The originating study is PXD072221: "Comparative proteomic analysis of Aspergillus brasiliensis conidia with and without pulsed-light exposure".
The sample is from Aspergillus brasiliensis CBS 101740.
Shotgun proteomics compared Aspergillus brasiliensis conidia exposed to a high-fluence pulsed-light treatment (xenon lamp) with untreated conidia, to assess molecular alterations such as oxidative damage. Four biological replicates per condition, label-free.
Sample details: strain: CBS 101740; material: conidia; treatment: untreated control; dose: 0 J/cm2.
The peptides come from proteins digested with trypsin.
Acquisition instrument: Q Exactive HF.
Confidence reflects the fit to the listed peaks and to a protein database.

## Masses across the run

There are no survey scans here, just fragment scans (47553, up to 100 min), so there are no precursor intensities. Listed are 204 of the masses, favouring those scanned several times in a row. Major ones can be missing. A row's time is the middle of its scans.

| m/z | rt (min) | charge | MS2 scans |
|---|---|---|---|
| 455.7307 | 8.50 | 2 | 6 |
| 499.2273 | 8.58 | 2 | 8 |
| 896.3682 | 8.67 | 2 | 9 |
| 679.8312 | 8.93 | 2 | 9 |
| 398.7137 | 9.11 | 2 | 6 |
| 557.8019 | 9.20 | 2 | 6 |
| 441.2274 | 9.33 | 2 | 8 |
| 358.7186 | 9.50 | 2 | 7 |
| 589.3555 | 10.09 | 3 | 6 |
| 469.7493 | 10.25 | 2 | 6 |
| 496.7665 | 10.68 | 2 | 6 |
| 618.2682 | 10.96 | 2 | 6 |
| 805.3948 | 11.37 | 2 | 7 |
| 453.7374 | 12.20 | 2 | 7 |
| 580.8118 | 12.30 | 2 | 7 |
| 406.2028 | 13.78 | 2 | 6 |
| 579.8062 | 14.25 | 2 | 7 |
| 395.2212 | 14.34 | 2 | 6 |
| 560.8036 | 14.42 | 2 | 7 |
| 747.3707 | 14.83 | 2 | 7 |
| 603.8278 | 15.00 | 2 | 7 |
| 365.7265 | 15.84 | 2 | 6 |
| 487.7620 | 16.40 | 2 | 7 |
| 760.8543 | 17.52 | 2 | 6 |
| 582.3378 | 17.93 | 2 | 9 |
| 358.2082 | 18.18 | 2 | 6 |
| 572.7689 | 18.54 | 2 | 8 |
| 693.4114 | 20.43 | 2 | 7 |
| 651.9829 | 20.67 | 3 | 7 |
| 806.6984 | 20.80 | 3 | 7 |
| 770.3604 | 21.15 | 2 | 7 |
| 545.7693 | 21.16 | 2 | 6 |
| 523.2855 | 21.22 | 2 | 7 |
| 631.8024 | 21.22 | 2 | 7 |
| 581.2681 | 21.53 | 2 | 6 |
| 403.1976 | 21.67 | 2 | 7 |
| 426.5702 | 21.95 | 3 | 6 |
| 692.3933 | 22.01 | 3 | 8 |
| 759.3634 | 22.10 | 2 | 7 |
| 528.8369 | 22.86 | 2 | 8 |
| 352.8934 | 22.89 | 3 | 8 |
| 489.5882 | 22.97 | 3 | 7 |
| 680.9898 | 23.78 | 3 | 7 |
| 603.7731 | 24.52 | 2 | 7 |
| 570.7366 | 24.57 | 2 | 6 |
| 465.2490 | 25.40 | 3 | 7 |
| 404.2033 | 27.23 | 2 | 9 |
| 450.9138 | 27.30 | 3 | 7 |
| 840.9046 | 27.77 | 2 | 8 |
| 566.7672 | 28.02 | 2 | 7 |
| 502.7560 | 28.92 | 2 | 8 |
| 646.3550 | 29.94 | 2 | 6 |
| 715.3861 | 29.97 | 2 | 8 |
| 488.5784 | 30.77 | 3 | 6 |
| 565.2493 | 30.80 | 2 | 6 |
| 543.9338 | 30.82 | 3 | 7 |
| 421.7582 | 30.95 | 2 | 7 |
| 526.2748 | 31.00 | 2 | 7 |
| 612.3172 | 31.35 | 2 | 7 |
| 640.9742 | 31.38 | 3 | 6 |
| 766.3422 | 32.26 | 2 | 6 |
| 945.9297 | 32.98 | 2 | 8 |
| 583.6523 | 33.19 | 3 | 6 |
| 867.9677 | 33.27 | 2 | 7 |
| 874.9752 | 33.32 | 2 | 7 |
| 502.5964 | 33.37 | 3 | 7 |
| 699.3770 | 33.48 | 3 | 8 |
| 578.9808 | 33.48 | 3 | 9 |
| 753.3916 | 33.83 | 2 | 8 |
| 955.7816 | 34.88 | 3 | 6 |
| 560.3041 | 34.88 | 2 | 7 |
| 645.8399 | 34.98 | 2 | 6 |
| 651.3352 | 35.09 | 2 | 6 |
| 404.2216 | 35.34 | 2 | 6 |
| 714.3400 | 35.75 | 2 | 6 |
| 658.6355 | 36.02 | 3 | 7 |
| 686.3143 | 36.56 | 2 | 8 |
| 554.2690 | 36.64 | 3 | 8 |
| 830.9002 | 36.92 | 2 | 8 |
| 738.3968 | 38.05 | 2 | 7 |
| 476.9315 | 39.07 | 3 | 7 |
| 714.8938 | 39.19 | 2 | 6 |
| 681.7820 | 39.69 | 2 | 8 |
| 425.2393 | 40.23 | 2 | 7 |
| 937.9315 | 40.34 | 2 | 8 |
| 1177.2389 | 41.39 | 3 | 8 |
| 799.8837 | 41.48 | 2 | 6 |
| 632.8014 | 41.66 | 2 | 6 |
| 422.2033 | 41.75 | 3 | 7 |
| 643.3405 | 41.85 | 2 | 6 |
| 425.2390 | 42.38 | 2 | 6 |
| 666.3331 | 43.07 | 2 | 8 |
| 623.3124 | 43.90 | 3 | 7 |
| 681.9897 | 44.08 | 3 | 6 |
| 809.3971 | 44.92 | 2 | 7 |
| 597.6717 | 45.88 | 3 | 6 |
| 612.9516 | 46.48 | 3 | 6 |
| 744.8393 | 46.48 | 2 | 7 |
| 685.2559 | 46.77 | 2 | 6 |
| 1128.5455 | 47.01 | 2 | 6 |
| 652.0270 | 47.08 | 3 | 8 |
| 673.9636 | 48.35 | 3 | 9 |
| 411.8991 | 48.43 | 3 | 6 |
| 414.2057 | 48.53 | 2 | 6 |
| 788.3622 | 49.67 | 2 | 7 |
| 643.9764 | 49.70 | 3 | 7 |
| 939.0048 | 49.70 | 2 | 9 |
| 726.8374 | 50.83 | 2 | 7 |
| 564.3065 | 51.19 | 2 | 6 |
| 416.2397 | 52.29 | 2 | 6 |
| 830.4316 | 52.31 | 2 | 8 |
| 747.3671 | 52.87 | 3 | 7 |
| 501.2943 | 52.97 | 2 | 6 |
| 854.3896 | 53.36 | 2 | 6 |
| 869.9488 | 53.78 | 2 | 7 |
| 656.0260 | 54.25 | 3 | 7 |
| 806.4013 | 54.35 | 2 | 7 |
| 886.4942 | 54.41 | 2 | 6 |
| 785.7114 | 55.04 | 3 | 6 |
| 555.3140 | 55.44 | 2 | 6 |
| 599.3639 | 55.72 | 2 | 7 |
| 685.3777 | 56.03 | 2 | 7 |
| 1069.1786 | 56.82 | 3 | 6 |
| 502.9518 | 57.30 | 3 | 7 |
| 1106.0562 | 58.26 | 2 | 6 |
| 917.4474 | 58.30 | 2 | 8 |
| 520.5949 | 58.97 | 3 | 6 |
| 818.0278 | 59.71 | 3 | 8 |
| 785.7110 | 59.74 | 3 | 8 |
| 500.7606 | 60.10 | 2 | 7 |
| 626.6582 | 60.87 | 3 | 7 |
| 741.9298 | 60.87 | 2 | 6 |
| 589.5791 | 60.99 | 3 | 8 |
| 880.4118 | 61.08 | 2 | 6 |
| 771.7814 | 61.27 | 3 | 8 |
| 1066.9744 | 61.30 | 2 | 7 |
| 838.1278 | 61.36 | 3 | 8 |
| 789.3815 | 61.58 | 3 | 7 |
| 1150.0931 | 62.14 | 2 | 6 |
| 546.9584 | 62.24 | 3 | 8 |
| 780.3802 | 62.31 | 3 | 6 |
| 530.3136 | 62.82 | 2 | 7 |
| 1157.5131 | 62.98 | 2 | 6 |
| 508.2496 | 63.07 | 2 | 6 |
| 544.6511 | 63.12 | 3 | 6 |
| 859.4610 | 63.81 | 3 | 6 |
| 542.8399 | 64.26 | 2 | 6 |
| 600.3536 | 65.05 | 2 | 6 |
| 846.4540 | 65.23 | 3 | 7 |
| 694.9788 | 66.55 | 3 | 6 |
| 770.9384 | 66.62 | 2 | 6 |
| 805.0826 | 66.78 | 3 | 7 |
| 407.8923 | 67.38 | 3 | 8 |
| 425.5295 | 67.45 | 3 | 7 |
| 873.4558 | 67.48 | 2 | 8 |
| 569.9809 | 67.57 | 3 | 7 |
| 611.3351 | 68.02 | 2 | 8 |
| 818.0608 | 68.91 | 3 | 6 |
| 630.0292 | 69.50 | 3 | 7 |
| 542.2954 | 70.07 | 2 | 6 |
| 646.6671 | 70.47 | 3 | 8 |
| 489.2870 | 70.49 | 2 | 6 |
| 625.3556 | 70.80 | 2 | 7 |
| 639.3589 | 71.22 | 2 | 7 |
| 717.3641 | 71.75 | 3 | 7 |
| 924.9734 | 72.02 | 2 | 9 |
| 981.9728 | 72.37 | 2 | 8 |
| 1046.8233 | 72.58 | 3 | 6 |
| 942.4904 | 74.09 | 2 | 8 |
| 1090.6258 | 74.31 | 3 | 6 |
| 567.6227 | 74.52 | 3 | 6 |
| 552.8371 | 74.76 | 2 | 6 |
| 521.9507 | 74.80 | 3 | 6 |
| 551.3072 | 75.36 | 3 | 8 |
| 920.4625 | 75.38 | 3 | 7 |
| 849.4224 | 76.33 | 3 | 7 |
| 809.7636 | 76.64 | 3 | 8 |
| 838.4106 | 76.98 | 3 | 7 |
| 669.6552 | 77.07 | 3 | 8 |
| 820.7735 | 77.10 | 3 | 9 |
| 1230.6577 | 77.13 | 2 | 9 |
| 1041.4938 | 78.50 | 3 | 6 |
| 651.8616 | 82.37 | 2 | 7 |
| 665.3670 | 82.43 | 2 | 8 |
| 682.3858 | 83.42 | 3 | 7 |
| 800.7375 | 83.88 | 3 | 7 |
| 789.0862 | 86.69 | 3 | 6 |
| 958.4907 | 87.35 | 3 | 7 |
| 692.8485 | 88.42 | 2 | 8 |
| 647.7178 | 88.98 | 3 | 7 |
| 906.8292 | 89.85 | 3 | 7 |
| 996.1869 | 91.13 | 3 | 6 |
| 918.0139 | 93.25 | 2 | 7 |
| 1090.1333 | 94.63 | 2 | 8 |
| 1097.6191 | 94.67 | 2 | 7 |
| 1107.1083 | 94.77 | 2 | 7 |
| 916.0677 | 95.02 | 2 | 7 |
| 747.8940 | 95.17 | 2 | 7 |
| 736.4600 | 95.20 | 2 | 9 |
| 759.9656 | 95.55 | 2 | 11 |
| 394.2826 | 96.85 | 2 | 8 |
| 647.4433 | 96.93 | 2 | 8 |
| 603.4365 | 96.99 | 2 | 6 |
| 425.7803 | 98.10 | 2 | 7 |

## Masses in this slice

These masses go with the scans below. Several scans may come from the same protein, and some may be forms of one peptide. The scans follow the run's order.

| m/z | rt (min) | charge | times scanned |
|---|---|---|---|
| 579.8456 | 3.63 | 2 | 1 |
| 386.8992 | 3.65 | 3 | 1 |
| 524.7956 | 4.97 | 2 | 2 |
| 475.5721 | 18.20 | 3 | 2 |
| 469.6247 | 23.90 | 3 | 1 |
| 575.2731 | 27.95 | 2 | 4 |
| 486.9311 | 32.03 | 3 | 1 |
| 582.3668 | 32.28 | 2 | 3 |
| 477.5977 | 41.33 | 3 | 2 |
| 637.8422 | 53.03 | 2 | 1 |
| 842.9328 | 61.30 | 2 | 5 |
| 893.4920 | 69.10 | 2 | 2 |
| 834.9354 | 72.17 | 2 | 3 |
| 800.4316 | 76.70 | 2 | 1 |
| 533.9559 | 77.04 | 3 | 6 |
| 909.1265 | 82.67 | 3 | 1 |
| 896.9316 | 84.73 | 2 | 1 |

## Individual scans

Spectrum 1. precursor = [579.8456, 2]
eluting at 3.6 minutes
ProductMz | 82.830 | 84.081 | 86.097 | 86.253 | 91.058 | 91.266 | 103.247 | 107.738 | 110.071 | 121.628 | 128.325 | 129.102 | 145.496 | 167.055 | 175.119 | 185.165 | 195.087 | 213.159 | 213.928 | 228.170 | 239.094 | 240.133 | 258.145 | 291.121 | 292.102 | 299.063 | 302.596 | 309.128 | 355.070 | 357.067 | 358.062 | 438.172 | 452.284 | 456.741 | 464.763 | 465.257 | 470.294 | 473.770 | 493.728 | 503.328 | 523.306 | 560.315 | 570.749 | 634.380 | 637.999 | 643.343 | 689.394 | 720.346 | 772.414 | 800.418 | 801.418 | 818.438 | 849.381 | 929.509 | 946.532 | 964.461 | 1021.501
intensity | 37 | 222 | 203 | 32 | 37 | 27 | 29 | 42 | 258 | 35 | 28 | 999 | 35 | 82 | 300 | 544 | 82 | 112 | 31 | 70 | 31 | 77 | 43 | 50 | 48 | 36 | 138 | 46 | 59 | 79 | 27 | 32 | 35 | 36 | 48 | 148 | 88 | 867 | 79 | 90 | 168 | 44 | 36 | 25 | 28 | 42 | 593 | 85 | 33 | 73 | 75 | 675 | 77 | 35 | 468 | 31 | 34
Peptide: LVKEGETVKR
Confidence in the match: secure, 99%
Annotated peaks: 84.081 is Imm-K-NH3, 86.097 is Imm-L/I, 175.119 is y1+, 185.165 is a2+, 213.159 is b2+, 228.170 is int(VK), 240.133 is int(KE-H2O), 258.145 is int(KE), 452.284 is b4-H2O+, 464.763 is y8-H2O++, 465.257 is y8-NH3++, 470.294 is b4+, 473.770 is y8++, 503.328 is y4+, 523.306 is y9++, 689.394 is y6+, 818.438 is y7+, 929.509 is y8-NH3+, 946.532 is y8+

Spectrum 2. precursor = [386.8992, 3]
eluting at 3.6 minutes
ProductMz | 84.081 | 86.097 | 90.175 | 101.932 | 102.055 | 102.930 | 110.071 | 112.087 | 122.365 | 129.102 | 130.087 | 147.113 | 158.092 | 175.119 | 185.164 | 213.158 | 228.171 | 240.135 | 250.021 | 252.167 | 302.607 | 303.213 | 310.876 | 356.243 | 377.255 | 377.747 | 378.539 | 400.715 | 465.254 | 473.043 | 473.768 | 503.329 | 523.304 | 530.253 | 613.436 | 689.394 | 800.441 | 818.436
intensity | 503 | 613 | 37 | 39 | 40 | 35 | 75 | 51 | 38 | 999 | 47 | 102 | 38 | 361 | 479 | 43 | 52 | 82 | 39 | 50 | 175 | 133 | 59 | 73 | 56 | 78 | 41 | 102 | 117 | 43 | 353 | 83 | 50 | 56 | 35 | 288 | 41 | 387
Same neutral mass as scan 1, in a different charge state and at about the same time. Shared peaks include scan 1's b2+, y1+, y4+, y6+, y7+, y8++ and y9++.
Peptide: LVKEGETVKR
Confidence in the match: secure, 99%
Annotated peaks: 84.081 is Imm-K-NH3, 86.097 is Imm-L/I, 102.055 is Imm-E, 112.087 is Imm-R-NH3, 158.092 is y1-NH3+, 175.119 is y1+, 185.164 is a2+, 213.158 is b2+, 228.171 is int(VK), 252.167 is y4++, 303.213 is y2+, 400.715 is y7-H2O++, 465.254 is y8-NH3++, 473.768 is y8++, 503.329 is y4+, 523.304 is y9++, 689.394 is y6+, 818.436 is y7+

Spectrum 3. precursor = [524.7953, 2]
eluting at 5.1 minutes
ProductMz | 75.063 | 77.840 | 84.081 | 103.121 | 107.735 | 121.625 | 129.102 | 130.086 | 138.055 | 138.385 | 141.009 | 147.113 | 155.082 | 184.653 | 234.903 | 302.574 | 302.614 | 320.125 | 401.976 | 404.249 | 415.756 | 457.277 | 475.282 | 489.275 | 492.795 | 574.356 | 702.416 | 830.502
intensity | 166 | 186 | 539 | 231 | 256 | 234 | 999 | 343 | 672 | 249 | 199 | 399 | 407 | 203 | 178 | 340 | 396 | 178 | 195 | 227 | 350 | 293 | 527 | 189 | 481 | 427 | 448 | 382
Peptide: AM(ox)KQVAGSLK
Confidence in the match: secure, 99%
Annotated peaks: 84.081 is Imm-K-NH3, 129.102 is y1-H2O+, 130.086 is y1-NH3+, 147.113 is y1+, 155.082 is b2-CH4SO+, 404.249 is y4+, 415.756 is y8++, 457.277 is y5-H2O+, 475.282 is y5+, 489.275 is y9++, 492.795 is precursor-CH4SO++, 574.356 is y6+, 702.416 is y7+, 830.502 is y8+

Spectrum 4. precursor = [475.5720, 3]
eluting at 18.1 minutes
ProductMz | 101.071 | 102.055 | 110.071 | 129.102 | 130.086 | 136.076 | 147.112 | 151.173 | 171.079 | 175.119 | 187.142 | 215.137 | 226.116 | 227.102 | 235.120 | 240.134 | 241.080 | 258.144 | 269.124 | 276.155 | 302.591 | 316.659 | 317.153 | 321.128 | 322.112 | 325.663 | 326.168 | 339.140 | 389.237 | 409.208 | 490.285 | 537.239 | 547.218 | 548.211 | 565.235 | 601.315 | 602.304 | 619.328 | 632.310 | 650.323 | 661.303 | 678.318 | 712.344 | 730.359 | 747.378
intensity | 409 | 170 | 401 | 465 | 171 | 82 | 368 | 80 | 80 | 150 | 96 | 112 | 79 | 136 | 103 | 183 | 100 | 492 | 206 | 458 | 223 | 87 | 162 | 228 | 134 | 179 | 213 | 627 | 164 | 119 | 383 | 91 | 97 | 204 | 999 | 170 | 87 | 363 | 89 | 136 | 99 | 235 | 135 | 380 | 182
Peptide: SNHPEIQETIEK
Confidence in the match: secure, 99%
Annotated peaks: 101.071 is Imm-Q, 102.055 is Imm-E, 110.071 is Imm-H, 129.102 is y1-H2O+, 130.086 is y1-NH3+, 147.112 is y1+, 187.142 is int(TI-CO), 215.137 is int(TI), 227.102 is int(PE), 235.120 is int(HP), 258.144 is y2-H2O+, 276.155 is y2+, 321.128 is b3-H2O+, 322.112 is b3-NH3+, 339.140 is b3+, 389.237 is y3+, 490.285 is y4+, 537.239 is a5+, 548.211 is b5-NH3+, 565.235 is b5+, 601.315 is y5-H2O+, 602.304 is y5-NH3+, 619.328 is y5+, 650.323 is a6+, 678.318 is b6+, 730.359 is y6-NH3+

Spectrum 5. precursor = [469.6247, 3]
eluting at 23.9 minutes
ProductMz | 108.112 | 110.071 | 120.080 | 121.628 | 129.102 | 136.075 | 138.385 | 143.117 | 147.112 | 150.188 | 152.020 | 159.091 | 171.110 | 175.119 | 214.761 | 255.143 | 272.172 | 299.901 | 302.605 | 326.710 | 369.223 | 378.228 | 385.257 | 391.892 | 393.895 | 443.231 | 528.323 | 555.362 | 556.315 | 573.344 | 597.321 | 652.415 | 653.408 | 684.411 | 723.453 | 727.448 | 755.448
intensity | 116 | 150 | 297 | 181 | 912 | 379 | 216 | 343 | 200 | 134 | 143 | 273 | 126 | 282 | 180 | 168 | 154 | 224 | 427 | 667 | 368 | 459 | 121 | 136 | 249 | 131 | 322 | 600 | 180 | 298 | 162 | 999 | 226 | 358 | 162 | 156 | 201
Peptide: SRAQLKAPGILPR
Confidence in the match: secure, 99%
Annotated peaks: 175.119 is y1+, 255.143 is y2-NH3+, 272.172 is y2+, 326.710 is y6++, 369.223 is b7-H2O++, 378.228 is b7++, 385.257 is y3+, 443.231 is b4+, 528.323 is a5+, 555.362 is y5+, 556.315 is b5+, 652.415 is y6+, 684.411 is b6+, 723.453 is y7+, 755.448 is b7+

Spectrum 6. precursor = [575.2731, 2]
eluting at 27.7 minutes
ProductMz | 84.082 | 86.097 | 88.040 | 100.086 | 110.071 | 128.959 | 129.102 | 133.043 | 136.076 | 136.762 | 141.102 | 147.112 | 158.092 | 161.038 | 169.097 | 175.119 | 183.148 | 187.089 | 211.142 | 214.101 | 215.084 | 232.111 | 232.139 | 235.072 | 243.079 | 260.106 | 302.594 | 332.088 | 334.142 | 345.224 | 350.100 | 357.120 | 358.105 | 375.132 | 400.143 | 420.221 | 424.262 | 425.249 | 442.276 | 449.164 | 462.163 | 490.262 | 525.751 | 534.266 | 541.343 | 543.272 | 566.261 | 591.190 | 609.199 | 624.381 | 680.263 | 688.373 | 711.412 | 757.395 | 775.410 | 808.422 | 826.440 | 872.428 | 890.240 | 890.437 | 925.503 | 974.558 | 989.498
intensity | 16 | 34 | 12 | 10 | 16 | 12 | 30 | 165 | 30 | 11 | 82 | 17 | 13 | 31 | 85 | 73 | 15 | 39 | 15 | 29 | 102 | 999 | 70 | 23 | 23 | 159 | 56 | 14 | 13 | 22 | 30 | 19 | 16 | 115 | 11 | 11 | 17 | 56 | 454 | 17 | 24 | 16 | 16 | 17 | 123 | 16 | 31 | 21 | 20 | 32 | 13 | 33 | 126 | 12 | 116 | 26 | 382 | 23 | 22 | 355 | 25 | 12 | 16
Peptide: C(cam)VDSM(ox)VPIGR
Confidence in the match: secure, 99%
Annotated peaks: 86.097 is Imm-L/I, 88.040 is Imm-D, 133.043 is a1+, 158.092 is y1-NH3+, 175.119 is y1+, 183.148 is int(PI-CO), 211.142 is int(PI), 232.111 is a2+, 232.139 is y2+, 235.072 is int(SM(ox)), 260.106 is b2+, 332.088 is int(DSM(ox)-H2O), 334.142 is int(SM(ox)V), 345.224 is y3+, 350.100 is int(DSM(ox)), 357.120 is b3-H2O+, 375.132 is b3+, 424.262 is y4-H2O+, 425.249 is y4-NH3+, 442.276 is y4+, 462.163 is b4+, 541.343 is y5+, 543.272 is precursor-CH4SO++, 566.261 is precursor-H2O++, 591.190 is b5-H2O+, 609.199 is b5+, 624.381 is y6-CH4SO+, 688.373 is y6+, 711.412 is y7-CH4SO+, 757.395 is y7-H2O+, 775.410 is y7+, 826.440 is y8-CH4SO+, 872.428 is y8-H2O+, 890.437 is y8+, 925.503 is y9-CH4SO+, 989.498 is y9+

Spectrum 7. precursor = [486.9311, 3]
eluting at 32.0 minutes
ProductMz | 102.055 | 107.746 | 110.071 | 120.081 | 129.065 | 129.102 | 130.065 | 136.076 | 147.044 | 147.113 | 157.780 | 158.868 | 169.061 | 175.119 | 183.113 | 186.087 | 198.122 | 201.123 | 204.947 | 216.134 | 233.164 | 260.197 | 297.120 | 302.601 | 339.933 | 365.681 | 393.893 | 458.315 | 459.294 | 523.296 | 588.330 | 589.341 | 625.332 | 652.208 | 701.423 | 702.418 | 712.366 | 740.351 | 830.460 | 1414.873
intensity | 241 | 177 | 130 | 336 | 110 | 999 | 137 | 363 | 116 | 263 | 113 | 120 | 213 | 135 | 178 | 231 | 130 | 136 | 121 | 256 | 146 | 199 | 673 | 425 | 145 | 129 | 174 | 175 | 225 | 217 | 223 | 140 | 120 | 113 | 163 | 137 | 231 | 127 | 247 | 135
Peptide: EGQVSKELEAQLK
Confidence in the match: secure, 99%
Annotated peaks: 102.055 is a1+, 129.102 is y1-H2O+, 147.113 is y1+, 169.061 is b2-H2O+, 260.197 is y2+, 297.120 is b3-H2O+, 459.294 is y4+, 523.296 is y9++, 588.330 is y5+, 701.423 is y6+, 740.351 is b7-H2O+, 830.460 is y7+

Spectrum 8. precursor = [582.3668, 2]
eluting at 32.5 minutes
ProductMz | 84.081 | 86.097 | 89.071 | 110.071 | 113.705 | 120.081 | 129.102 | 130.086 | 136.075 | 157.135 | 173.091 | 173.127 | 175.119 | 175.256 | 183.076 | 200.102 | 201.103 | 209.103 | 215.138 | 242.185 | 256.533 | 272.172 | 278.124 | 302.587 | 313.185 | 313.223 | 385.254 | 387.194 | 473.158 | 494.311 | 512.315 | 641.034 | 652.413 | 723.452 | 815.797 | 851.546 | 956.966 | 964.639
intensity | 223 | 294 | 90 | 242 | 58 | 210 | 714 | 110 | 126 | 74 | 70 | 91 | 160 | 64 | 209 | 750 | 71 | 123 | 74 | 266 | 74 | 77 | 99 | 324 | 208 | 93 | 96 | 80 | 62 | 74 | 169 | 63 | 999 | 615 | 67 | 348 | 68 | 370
Relative to scan 5, this peptide measures about 243.13 Da lighter. Shared peaks include scan 5's y1+, y2+, y3+, y6+ and y7+. Shifted by that mass: scan 5's b4+ to 200.102 (b2+ here), b5+ to 313.185 (b3+ here), b7+ to 512.315 (b5+ here).
Peptide: AQLKAPGILPR
Confidence in the match: secure, 99%
Annotated peaks: 84.081 is Imm-K-NH3, 86.097 is Imm-L/I, 175.119 is y1+, 183.076 is b2-NH3+, 200.102 is b2+, 201.103 is b2+ M+1, 242.185 is int(LK), 272.172 is y2+, 313.185 is b3+, 313.223 is int(LKA), 385.254 is y3+, 494.311 is b5-H2O+, 512.315 is b5+, 652.413 is y6+, 723.452 is y7+, 851.546 is y8+, 964.639 is y9+

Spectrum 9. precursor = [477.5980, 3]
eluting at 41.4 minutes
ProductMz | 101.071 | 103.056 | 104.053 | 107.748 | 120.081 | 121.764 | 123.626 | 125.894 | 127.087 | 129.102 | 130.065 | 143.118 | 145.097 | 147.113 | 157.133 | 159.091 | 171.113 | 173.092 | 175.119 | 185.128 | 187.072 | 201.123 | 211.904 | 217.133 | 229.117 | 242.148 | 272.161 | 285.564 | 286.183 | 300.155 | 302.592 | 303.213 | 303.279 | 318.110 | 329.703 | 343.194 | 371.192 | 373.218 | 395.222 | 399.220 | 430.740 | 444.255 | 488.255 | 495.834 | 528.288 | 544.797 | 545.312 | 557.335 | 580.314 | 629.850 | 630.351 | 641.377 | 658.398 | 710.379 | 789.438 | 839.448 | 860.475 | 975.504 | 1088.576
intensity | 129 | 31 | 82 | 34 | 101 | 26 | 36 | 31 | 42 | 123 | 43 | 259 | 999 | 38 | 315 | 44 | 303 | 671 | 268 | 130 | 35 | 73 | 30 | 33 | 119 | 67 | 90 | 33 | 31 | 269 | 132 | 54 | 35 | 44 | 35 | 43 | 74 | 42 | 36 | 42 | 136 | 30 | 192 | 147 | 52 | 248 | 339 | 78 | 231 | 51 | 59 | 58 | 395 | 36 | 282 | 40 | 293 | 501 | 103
Peptide: TAVALDAMLNQKR
Confidence in the match: secure, 99%
Annotated peaks: 101.071 is Imm-Q, 104.053 is Imm-M, 143.118 is int(AV-CO), 145.097 is a2+, 157.133 is int(AL-CO), 171.113 is int(AV), 173.092 is b2+, 175.119 is y1+, 185.128 is int(AL), 187.072 is int(DA), 201.123 is int(LD-CO), 229.117 is int(LD), 242.148 is int(AVA), 272.161 is b3+, 286.183 is y2-NH3+, 300.155 is int(ALD), 303.213 is y2+, 318.110 is int(DAM), 329.703 is y5++, 343.194 is b4+, 371.192 is int(ALDA), 395.222 is y6++, 399.220 is int(VALD), 430.740 is y7++, 488.255 is y8++, 528.288 is y4-NH3+, 544.797 is y9++, 545.312 is y4+, 580.314 is y10++, 629.850 is y11++, 630.351 is y11++ M+1, 641.377 is y5-NH3+, 658.398 is y5+, 789.438 is y6+, 860.475 is y7+, 975.504 is y8+, 1088.576 is y9+

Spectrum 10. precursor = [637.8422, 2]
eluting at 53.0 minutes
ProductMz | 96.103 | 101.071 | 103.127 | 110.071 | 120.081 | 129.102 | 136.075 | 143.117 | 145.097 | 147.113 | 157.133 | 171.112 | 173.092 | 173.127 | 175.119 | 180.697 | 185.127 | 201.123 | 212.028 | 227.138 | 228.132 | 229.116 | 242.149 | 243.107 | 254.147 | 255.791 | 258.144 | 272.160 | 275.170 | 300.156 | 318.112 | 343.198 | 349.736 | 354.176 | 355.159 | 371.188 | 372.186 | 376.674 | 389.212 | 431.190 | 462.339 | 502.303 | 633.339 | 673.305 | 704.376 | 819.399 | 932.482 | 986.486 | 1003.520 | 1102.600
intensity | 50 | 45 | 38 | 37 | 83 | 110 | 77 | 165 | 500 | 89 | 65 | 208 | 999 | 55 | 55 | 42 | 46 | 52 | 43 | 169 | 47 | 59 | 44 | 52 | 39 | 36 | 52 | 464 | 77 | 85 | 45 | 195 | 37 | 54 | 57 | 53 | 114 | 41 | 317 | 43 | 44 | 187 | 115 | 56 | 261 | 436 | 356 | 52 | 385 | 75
Against scan 9, this peptide measures about 156.10 Da lighter. Recurring here: that scan's b2+, b3+ and b4+. Shifted by that mass: that scan's y2+ to 147.113 (y1+ here), y4+ to 389.212 (y3+ here), y5+ to 502.303 (y4+ here), y6+ to 633.339 (y5+ here), y7+ to 704.376 (y6+ here).
Peptide: TAVALDAMLNQK
Confidence in the match: secure, 99%
Annotated peaks: 101.071 is Imm-Q, 129.102 is y1-H2O+, 143.117 is int(AV-CO), 145.097 is a2+, 147.113 is y1+, 157.133 is int(AL-CO), 171.112 is int(AV), 173.092 is b2+, 185.127 is int(AL), 201.123 is int(LD-CO), 228.132 is int(LN), 229.116 is int(LD), 242.149 is int(AVA), 243.107 is int(NQ), 254.147 is b3-H2O+, 258.144 is y2-NH3+, 272.160 is b3+, 275.170 is y2+, 300.156 is int(ALD), 318.112 is int(DAM), 343.198 is b4+, 372.186 is y3-NH3+, 389.212 is y3+, 502.303 is y4+, 633.339 is y5+, 704.376 is y6+, 819.399 is y7+, 932.482 is y8+, 986.486 is y9-NH3+, 1003.520 is y9+, 1102.600 is y10+

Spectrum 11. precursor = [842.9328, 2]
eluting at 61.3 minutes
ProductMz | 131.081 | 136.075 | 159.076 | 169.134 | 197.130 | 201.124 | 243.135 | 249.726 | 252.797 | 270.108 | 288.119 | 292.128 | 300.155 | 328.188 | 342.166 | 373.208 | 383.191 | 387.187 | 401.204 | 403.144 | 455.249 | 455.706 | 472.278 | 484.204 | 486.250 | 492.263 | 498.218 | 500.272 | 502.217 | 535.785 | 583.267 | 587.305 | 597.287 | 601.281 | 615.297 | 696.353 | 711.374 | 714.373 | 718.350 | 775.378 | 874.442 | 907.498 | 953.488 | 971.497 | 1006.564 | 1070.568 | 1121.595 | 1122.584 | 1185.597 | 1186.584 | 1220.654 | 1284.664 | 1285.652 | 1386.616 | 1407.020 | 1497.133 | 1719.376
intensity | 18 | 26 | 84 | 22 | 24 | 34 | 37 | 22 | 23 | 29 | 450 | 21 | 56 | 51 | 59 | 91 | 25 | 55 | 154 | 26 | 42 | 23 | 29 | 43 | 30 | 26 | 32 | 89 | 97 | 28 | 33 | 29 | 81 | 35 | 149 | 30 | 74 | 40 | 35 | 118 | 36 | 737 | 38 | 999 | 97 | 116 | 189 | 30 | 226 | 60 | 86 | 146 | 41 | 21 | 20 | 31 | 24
Peptide: TGEIVDVPVGPEM(ox)LGR
Confidence in the match: secure, 99%
Annotated peaks: 131.081 is a2+, 159.076 is b2+, 169.134 is int(VP-CO), 197.130 is int(VP), 243.135 is int(EI), 270.108 is b3-H2O+, 288.119 is b3+, 300.155 is int(GEI), 328.188 is int(IVD), 373.208 is a4+, 383.191 is b4-H2O+, 401.204 is b4+, 472.278 is a5+, 486.250 is y9++, 492.263 is y4+, 500.272 is b5+, 535.785 is y10++, 587.305 is a6+, 597.287 is b6-H2O+, 615.297 is b6+, 696.353 is b7-H2O+, 711.374 is y7-CH4SO+, 714.373 is b7+, 718.350 is y6+, 775.378 is y7+, 874.442 is y8+, 907.498 is y9-CH4SO+, 953.488 is y9-H2O+, 971.497 is y9+, 1006.564 is y10-CH4SO+, 1070.568 is y10+, 1121.595 is y11-CH4SO+, 1185.597 is y11+, 1284.664 is y12+

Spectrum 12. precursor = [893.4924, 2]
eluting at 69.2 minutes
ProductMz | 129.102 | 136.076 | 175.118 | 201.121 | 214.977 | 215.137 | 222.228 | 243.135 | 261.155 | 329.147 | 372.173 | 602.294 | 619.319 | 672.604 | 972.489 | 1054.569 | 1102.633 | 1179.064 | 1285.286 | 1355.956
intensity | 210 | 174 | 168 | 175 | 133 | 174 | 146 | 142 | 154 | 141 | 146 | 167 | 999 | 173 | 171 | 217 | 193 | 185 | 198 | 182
Peptide: ELEAQLKEIIPNFNK
Confidence in the match: probable, 90%
Annotated peaks: 129.102 is y1-H2O+, 215.137 is a2+, 243.135 is b2+, 261.155 is y2+, 329.147 is int(EAQ), 372.173 is b3+, 602.294 is y5-NH3+, 619.319 is y5+, 1054.569 is b9+, 1102.633 is y9+

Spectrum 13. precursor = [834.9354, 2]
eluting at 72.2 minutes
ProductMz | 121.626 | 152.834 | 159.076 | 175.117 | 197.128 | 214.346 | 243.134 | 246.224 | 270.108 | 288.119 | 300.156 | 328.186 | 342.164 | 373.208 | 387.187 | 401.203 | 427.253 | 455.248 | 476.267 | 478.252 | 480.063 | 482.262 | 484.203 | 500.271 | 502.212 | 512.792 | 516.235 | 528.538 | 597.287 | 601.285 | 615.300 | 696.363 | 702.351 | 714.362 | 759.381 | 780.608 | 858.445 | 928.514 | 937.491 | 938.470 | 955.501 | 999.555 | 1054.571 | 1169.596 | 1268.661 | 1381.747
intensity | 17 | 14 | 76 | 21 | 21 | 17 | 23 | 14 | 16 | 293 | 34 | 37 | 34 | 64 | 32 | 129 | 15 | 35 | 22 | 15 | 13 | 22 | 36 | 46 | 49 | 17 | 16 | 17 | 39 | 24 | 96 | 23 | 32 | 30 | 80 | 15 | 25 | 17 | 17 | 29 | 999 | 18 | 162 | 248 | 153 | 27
Compared with scan 11, this peptide measures about 15.99 Da lighter. The peaks in common include scan 11's b2+, b3+, b4+, b5+, b6+ and b7+. Shifted by that mass, divided by the ion's charge: scan 11's y4+ to 476.267, y7+ to 759.381, y8+ to 858.445, y9+ to 955.501, y9++ to 478.252.
Peptide: TGEIVDVPVGPEMLGR
Confidence in the match: secure, 99%
Annotated peaks: 159.076 is b2+, 175.117 is y1+, 197.128 is int(VP), 243.134 is int(EI), 270.108 is b3-H2O+, 288.119 is b3+, 300.156 is int(GEI), 328.186 is int(IVD), 373.208 is a4+, 401.203 is b4+, 427.253 is int(IVDV), 476.267 is y4+, 478.252 is y9++, 482.262 is b5-H2O+, 500.271 is b5+, 597.287 is b6-H2O+, 615.300 is b6+, 714.362 is b7+, 759.381 is y7+, 858.445 is y8+, 937.491 is y9-H2O+, 938.470 is y9-NH3+, 955.501 is y9+, 1054.571 is y10+, 1169.596 is y11+, 1268.661 is y12+, 1381.747 is y13+

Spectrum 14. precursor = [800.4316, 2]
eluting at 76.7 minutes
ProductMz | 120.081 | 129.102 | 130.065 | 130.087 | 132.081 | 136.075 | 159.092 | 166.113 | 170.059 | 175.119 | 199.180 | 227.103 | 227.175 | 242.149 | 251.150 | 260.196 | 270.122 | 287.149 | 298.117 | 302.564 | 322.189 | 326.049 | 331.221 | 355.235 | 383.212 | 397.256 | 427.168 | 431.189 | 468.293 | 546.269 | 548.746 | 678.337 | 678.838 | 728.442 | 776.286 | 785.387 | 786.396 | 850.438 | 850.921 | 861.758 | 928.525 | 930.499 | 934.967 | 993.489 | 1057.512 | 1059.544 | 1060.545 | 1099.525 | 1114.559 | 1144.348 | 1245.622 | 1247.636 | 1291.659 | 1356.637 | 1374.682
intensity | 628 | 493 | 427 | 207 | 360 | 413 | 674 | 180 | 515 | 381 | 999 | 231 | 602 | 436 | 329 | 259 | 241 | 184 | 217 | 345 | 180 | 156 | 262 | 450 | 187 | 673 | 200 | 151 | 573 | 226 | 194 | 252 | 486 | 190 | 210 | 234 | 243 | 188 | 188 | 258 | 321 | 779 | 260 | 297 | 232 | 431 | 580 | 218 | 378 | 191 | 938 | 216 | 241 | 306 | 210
Peptide: ILQWESDFLAHLK
Confidence in the match: secure, 99%
Annotated peaks: 120.081 is Imm-F, 129.102 is y1-H2O+, 130.087 is y1-NH3+, 159.092 is Imm-W, 199.180 is a2+, 227.175 is b2+, 242.149 is int(LQ), 251.150 is int(HL), 260.196 is y2+, 322.189 is int(LAH), 355.235 is b3+, 397.256 is y3+, 468.293 is y4+, 678.337 is y11-H2O++, 678.838 is y11-NH3++, 728.442 is y6+, 930.499 is y8+, 1059.544 is y9+, 1114.559 is b9-H2O+, 1245.622 is y10+

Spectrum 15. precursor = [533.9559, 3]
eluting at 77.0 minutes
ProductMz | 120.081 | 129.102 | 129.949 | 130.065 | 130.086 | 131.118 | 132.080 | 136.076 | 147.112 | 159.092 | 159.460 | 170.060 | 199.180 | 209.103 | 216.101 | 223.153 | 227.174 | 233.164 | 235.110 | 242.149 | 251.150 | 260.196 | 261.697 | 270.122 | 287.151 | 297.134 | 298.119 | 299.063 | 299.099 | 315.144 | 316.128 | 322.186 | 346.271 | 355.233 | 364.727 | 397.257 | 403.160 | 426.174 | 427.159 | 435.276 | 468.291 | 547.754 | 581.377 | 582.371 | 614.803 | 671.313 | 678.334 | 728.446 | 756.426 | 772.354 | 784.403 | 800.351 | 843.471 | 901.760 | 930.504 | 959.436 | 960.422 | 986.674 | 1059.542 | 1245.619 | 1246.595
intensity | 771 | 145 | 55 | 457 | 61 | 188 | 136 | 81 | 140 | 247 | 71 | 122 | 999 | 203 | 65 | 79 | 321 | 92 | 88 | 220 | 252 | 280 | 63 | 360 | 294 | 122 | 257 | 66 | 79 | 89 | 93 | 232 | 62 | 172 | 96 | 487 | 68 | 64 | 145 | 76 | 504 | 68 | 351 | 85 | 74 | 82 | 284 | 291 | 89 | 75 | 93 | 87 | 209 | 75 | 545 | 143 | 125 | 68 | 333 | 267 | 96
Same neutral mass as scan 14, in a different charge state and at about the same time. Recurring here: that scan's b3+, y2+, y3+, y4+, y6+, y8+, y9+ and y10+.
Peptide: ILQWESDFLAHLK
Confidence in the match: secure, 99%
Annotated peaks: 120.081 is Imm-F, 129.102 is y1-H2O+, 130.086 is y1-NH3+, 147.112 is y1+, 159.092 is Imm-W, 199.180 is a2+, 209.103 is int(AH), 223.153 is int(HL-CO), 227.174 is b2+, 242.149 is int(LQ), 251.150 is int(HL), 260.196 is y2+, 287.151 is int(QW-CO), 298.119 is int(WE-H2O), 315.144 is int(QW), 316.128 is int(WE), 322.186 is int(LAH), 355.233 is b3+, 364.727 is y6++, 397.257 is y3+, 403.160 is int(WES), 468.291 is y4+, 581.377 is y5+, 614.803 is y10-NH3++, 678.334 is y11-H2O++, 728.446 is y6+, 843.471 is y7+, 930.504 is y8+, 1059.542 is y9+, 1245.619 is y10+

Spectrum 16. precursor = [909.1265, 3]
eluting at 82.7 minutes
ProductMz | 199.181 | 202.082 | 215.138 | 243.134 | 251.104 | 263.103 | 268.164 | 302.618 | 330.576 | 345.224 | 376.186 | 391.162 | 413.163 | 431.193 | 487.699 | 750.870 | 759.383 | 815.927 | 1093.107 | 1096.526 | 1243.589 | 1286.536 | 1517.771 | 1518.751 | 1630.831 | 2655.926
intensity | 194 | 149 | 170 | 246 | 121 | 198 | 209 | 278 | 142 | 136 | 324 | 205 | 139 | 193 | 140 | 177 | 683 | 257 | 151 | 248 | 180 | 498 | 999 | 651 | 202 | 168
Peptide: IESNFQDFIIPDAEFEALNKLDR picked at isotope +1
Confidence in the match: uncertain, 60%
Competing matches: something else - uncertain, 40%
Annotated peaks: 215.138 is a2+, 243.134 is b2+, 376.186 is int(DFI), 391.162 is int(FQD), 413.163 is int(PDAE), 750.870 is y13-NH3++, 759.383 is y13++, 815.927 is y14++, 1517.771 is y13+, 1630.831 is y14+

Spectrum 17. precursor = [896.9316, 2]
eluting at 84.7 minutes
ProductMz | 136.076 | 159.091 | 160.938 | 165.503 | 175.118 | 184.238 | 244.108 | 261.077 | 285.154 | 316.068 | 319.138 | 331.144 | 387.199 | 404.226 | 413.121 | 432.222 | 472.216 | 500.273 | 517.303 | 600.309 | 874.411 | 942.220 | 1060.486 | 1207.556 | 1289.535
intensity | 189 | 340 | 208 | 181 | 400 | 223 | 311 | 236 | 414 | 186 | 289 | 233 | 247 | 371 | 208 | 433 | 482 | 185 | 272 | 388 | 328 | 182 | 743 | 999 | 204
Peptide: WGIDIFGELGAEEAER picked at isotope +1
Confidence in the match: probable, 90%
Annotated peaks: 159.091 is Imm-W, 175.118 is y1+, 244.108 is b2+, 472.216 is b4+, 874.411 is y8+, 1060.486 is y10+, 1207.556 is y11+

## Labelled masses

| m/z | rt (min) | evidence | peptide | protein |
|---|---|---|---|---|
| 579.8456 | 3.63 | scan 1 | LVKEGETVKR | ATP synthase subunit alpha (A0A1L9UJ47) |
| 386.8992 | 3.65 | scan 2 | LVKEGETVKR | ATP synthase subunit alpha (A0A1L9UJ47) |
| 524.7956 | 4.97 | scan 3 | AM(ox)KQVAGSLK | ATP synthase subunit alpha (A0A1L9UJ47) |
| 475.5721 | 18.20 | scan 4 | SNHPEIQETIEK | ATP synthase subunit alpha (A0A1L9UJ47) |
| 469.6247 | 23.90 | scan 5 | SRAQLKAPGILPR | ATP synthase subunit alpha (A0A1L9UJ47) |
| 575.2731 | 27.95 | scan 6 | C(cam)VDSM(ox)VPIGR | ATP synthase subunit alpha (A0A1L9UJ47) |
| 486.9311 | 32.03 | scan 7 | EGQVSKELEAQLK | ATP synthase subunit alpha (A0A1L9UJ47) |
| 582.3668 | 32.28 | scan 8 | AQLKAPGILPR | ATP synthase subunit alpha (A0A1L9UJ47) |
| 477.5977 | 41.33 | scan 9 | TAVALDAMLNQKR | ATP synthase subunit alpha (A0A1L9UJ47) |
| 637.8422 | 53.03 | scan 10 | TAVALDAMLNQK | ATP synthase subunit alpha (A0A1L9UJ47) |
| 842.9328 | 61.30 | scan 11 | TGEIVDVPVGPEM(ox)LGR | ATP synthase subunit alpha (A0A1L9UJ47) |
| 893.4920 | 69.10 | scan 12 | ELEAQLKEIIPNFNK | ATP synthase subunit alpha (A0A1L9UJ47) |
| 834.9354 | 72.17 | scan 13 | TGEIVDVPVGPEMLGR | ATP synthase subunit alpha (A0A1L9UJ47) |
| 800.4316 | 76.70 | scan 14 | ILQWESDFLAHLK | ATP synthase subunit alpha (A0A1L9UJ47) |
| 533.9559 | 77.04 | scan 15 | ILQWESDFLAHLK | ATP synthase subunit alpha (A0A1L9UJ47) |
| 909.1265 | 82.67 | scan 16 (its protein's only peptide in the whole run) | IESNFQDFIIPDAEFEALNKLDR picked at isotope +1 (uncertain) | D-xylose reductase [NAD(P)H] (A0A1L9UHS2), if the peptide is right (rests on one peptide) |
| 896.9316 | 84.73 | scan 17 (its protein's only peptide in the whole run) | WGIDIFGELGAEEAER picked at isotope +1 | D-xylose reductase [NAD(P)H] (A0A1L9UHS2) (rests on one peptide) |

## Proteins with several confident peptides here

- Scans 1, 2, 3, 4, 5, 6, 7, 8, 9, 10, 11, 12, 13, 14 and 15: 12 peptides of ATP synthase subunit alpha (ASPBRDRAFT_43049, A0A1L9UJ47). These scans cover residues 38-63, 84-96, 109-118, 133-145, 339-348 and 418-463 of its 467 residues.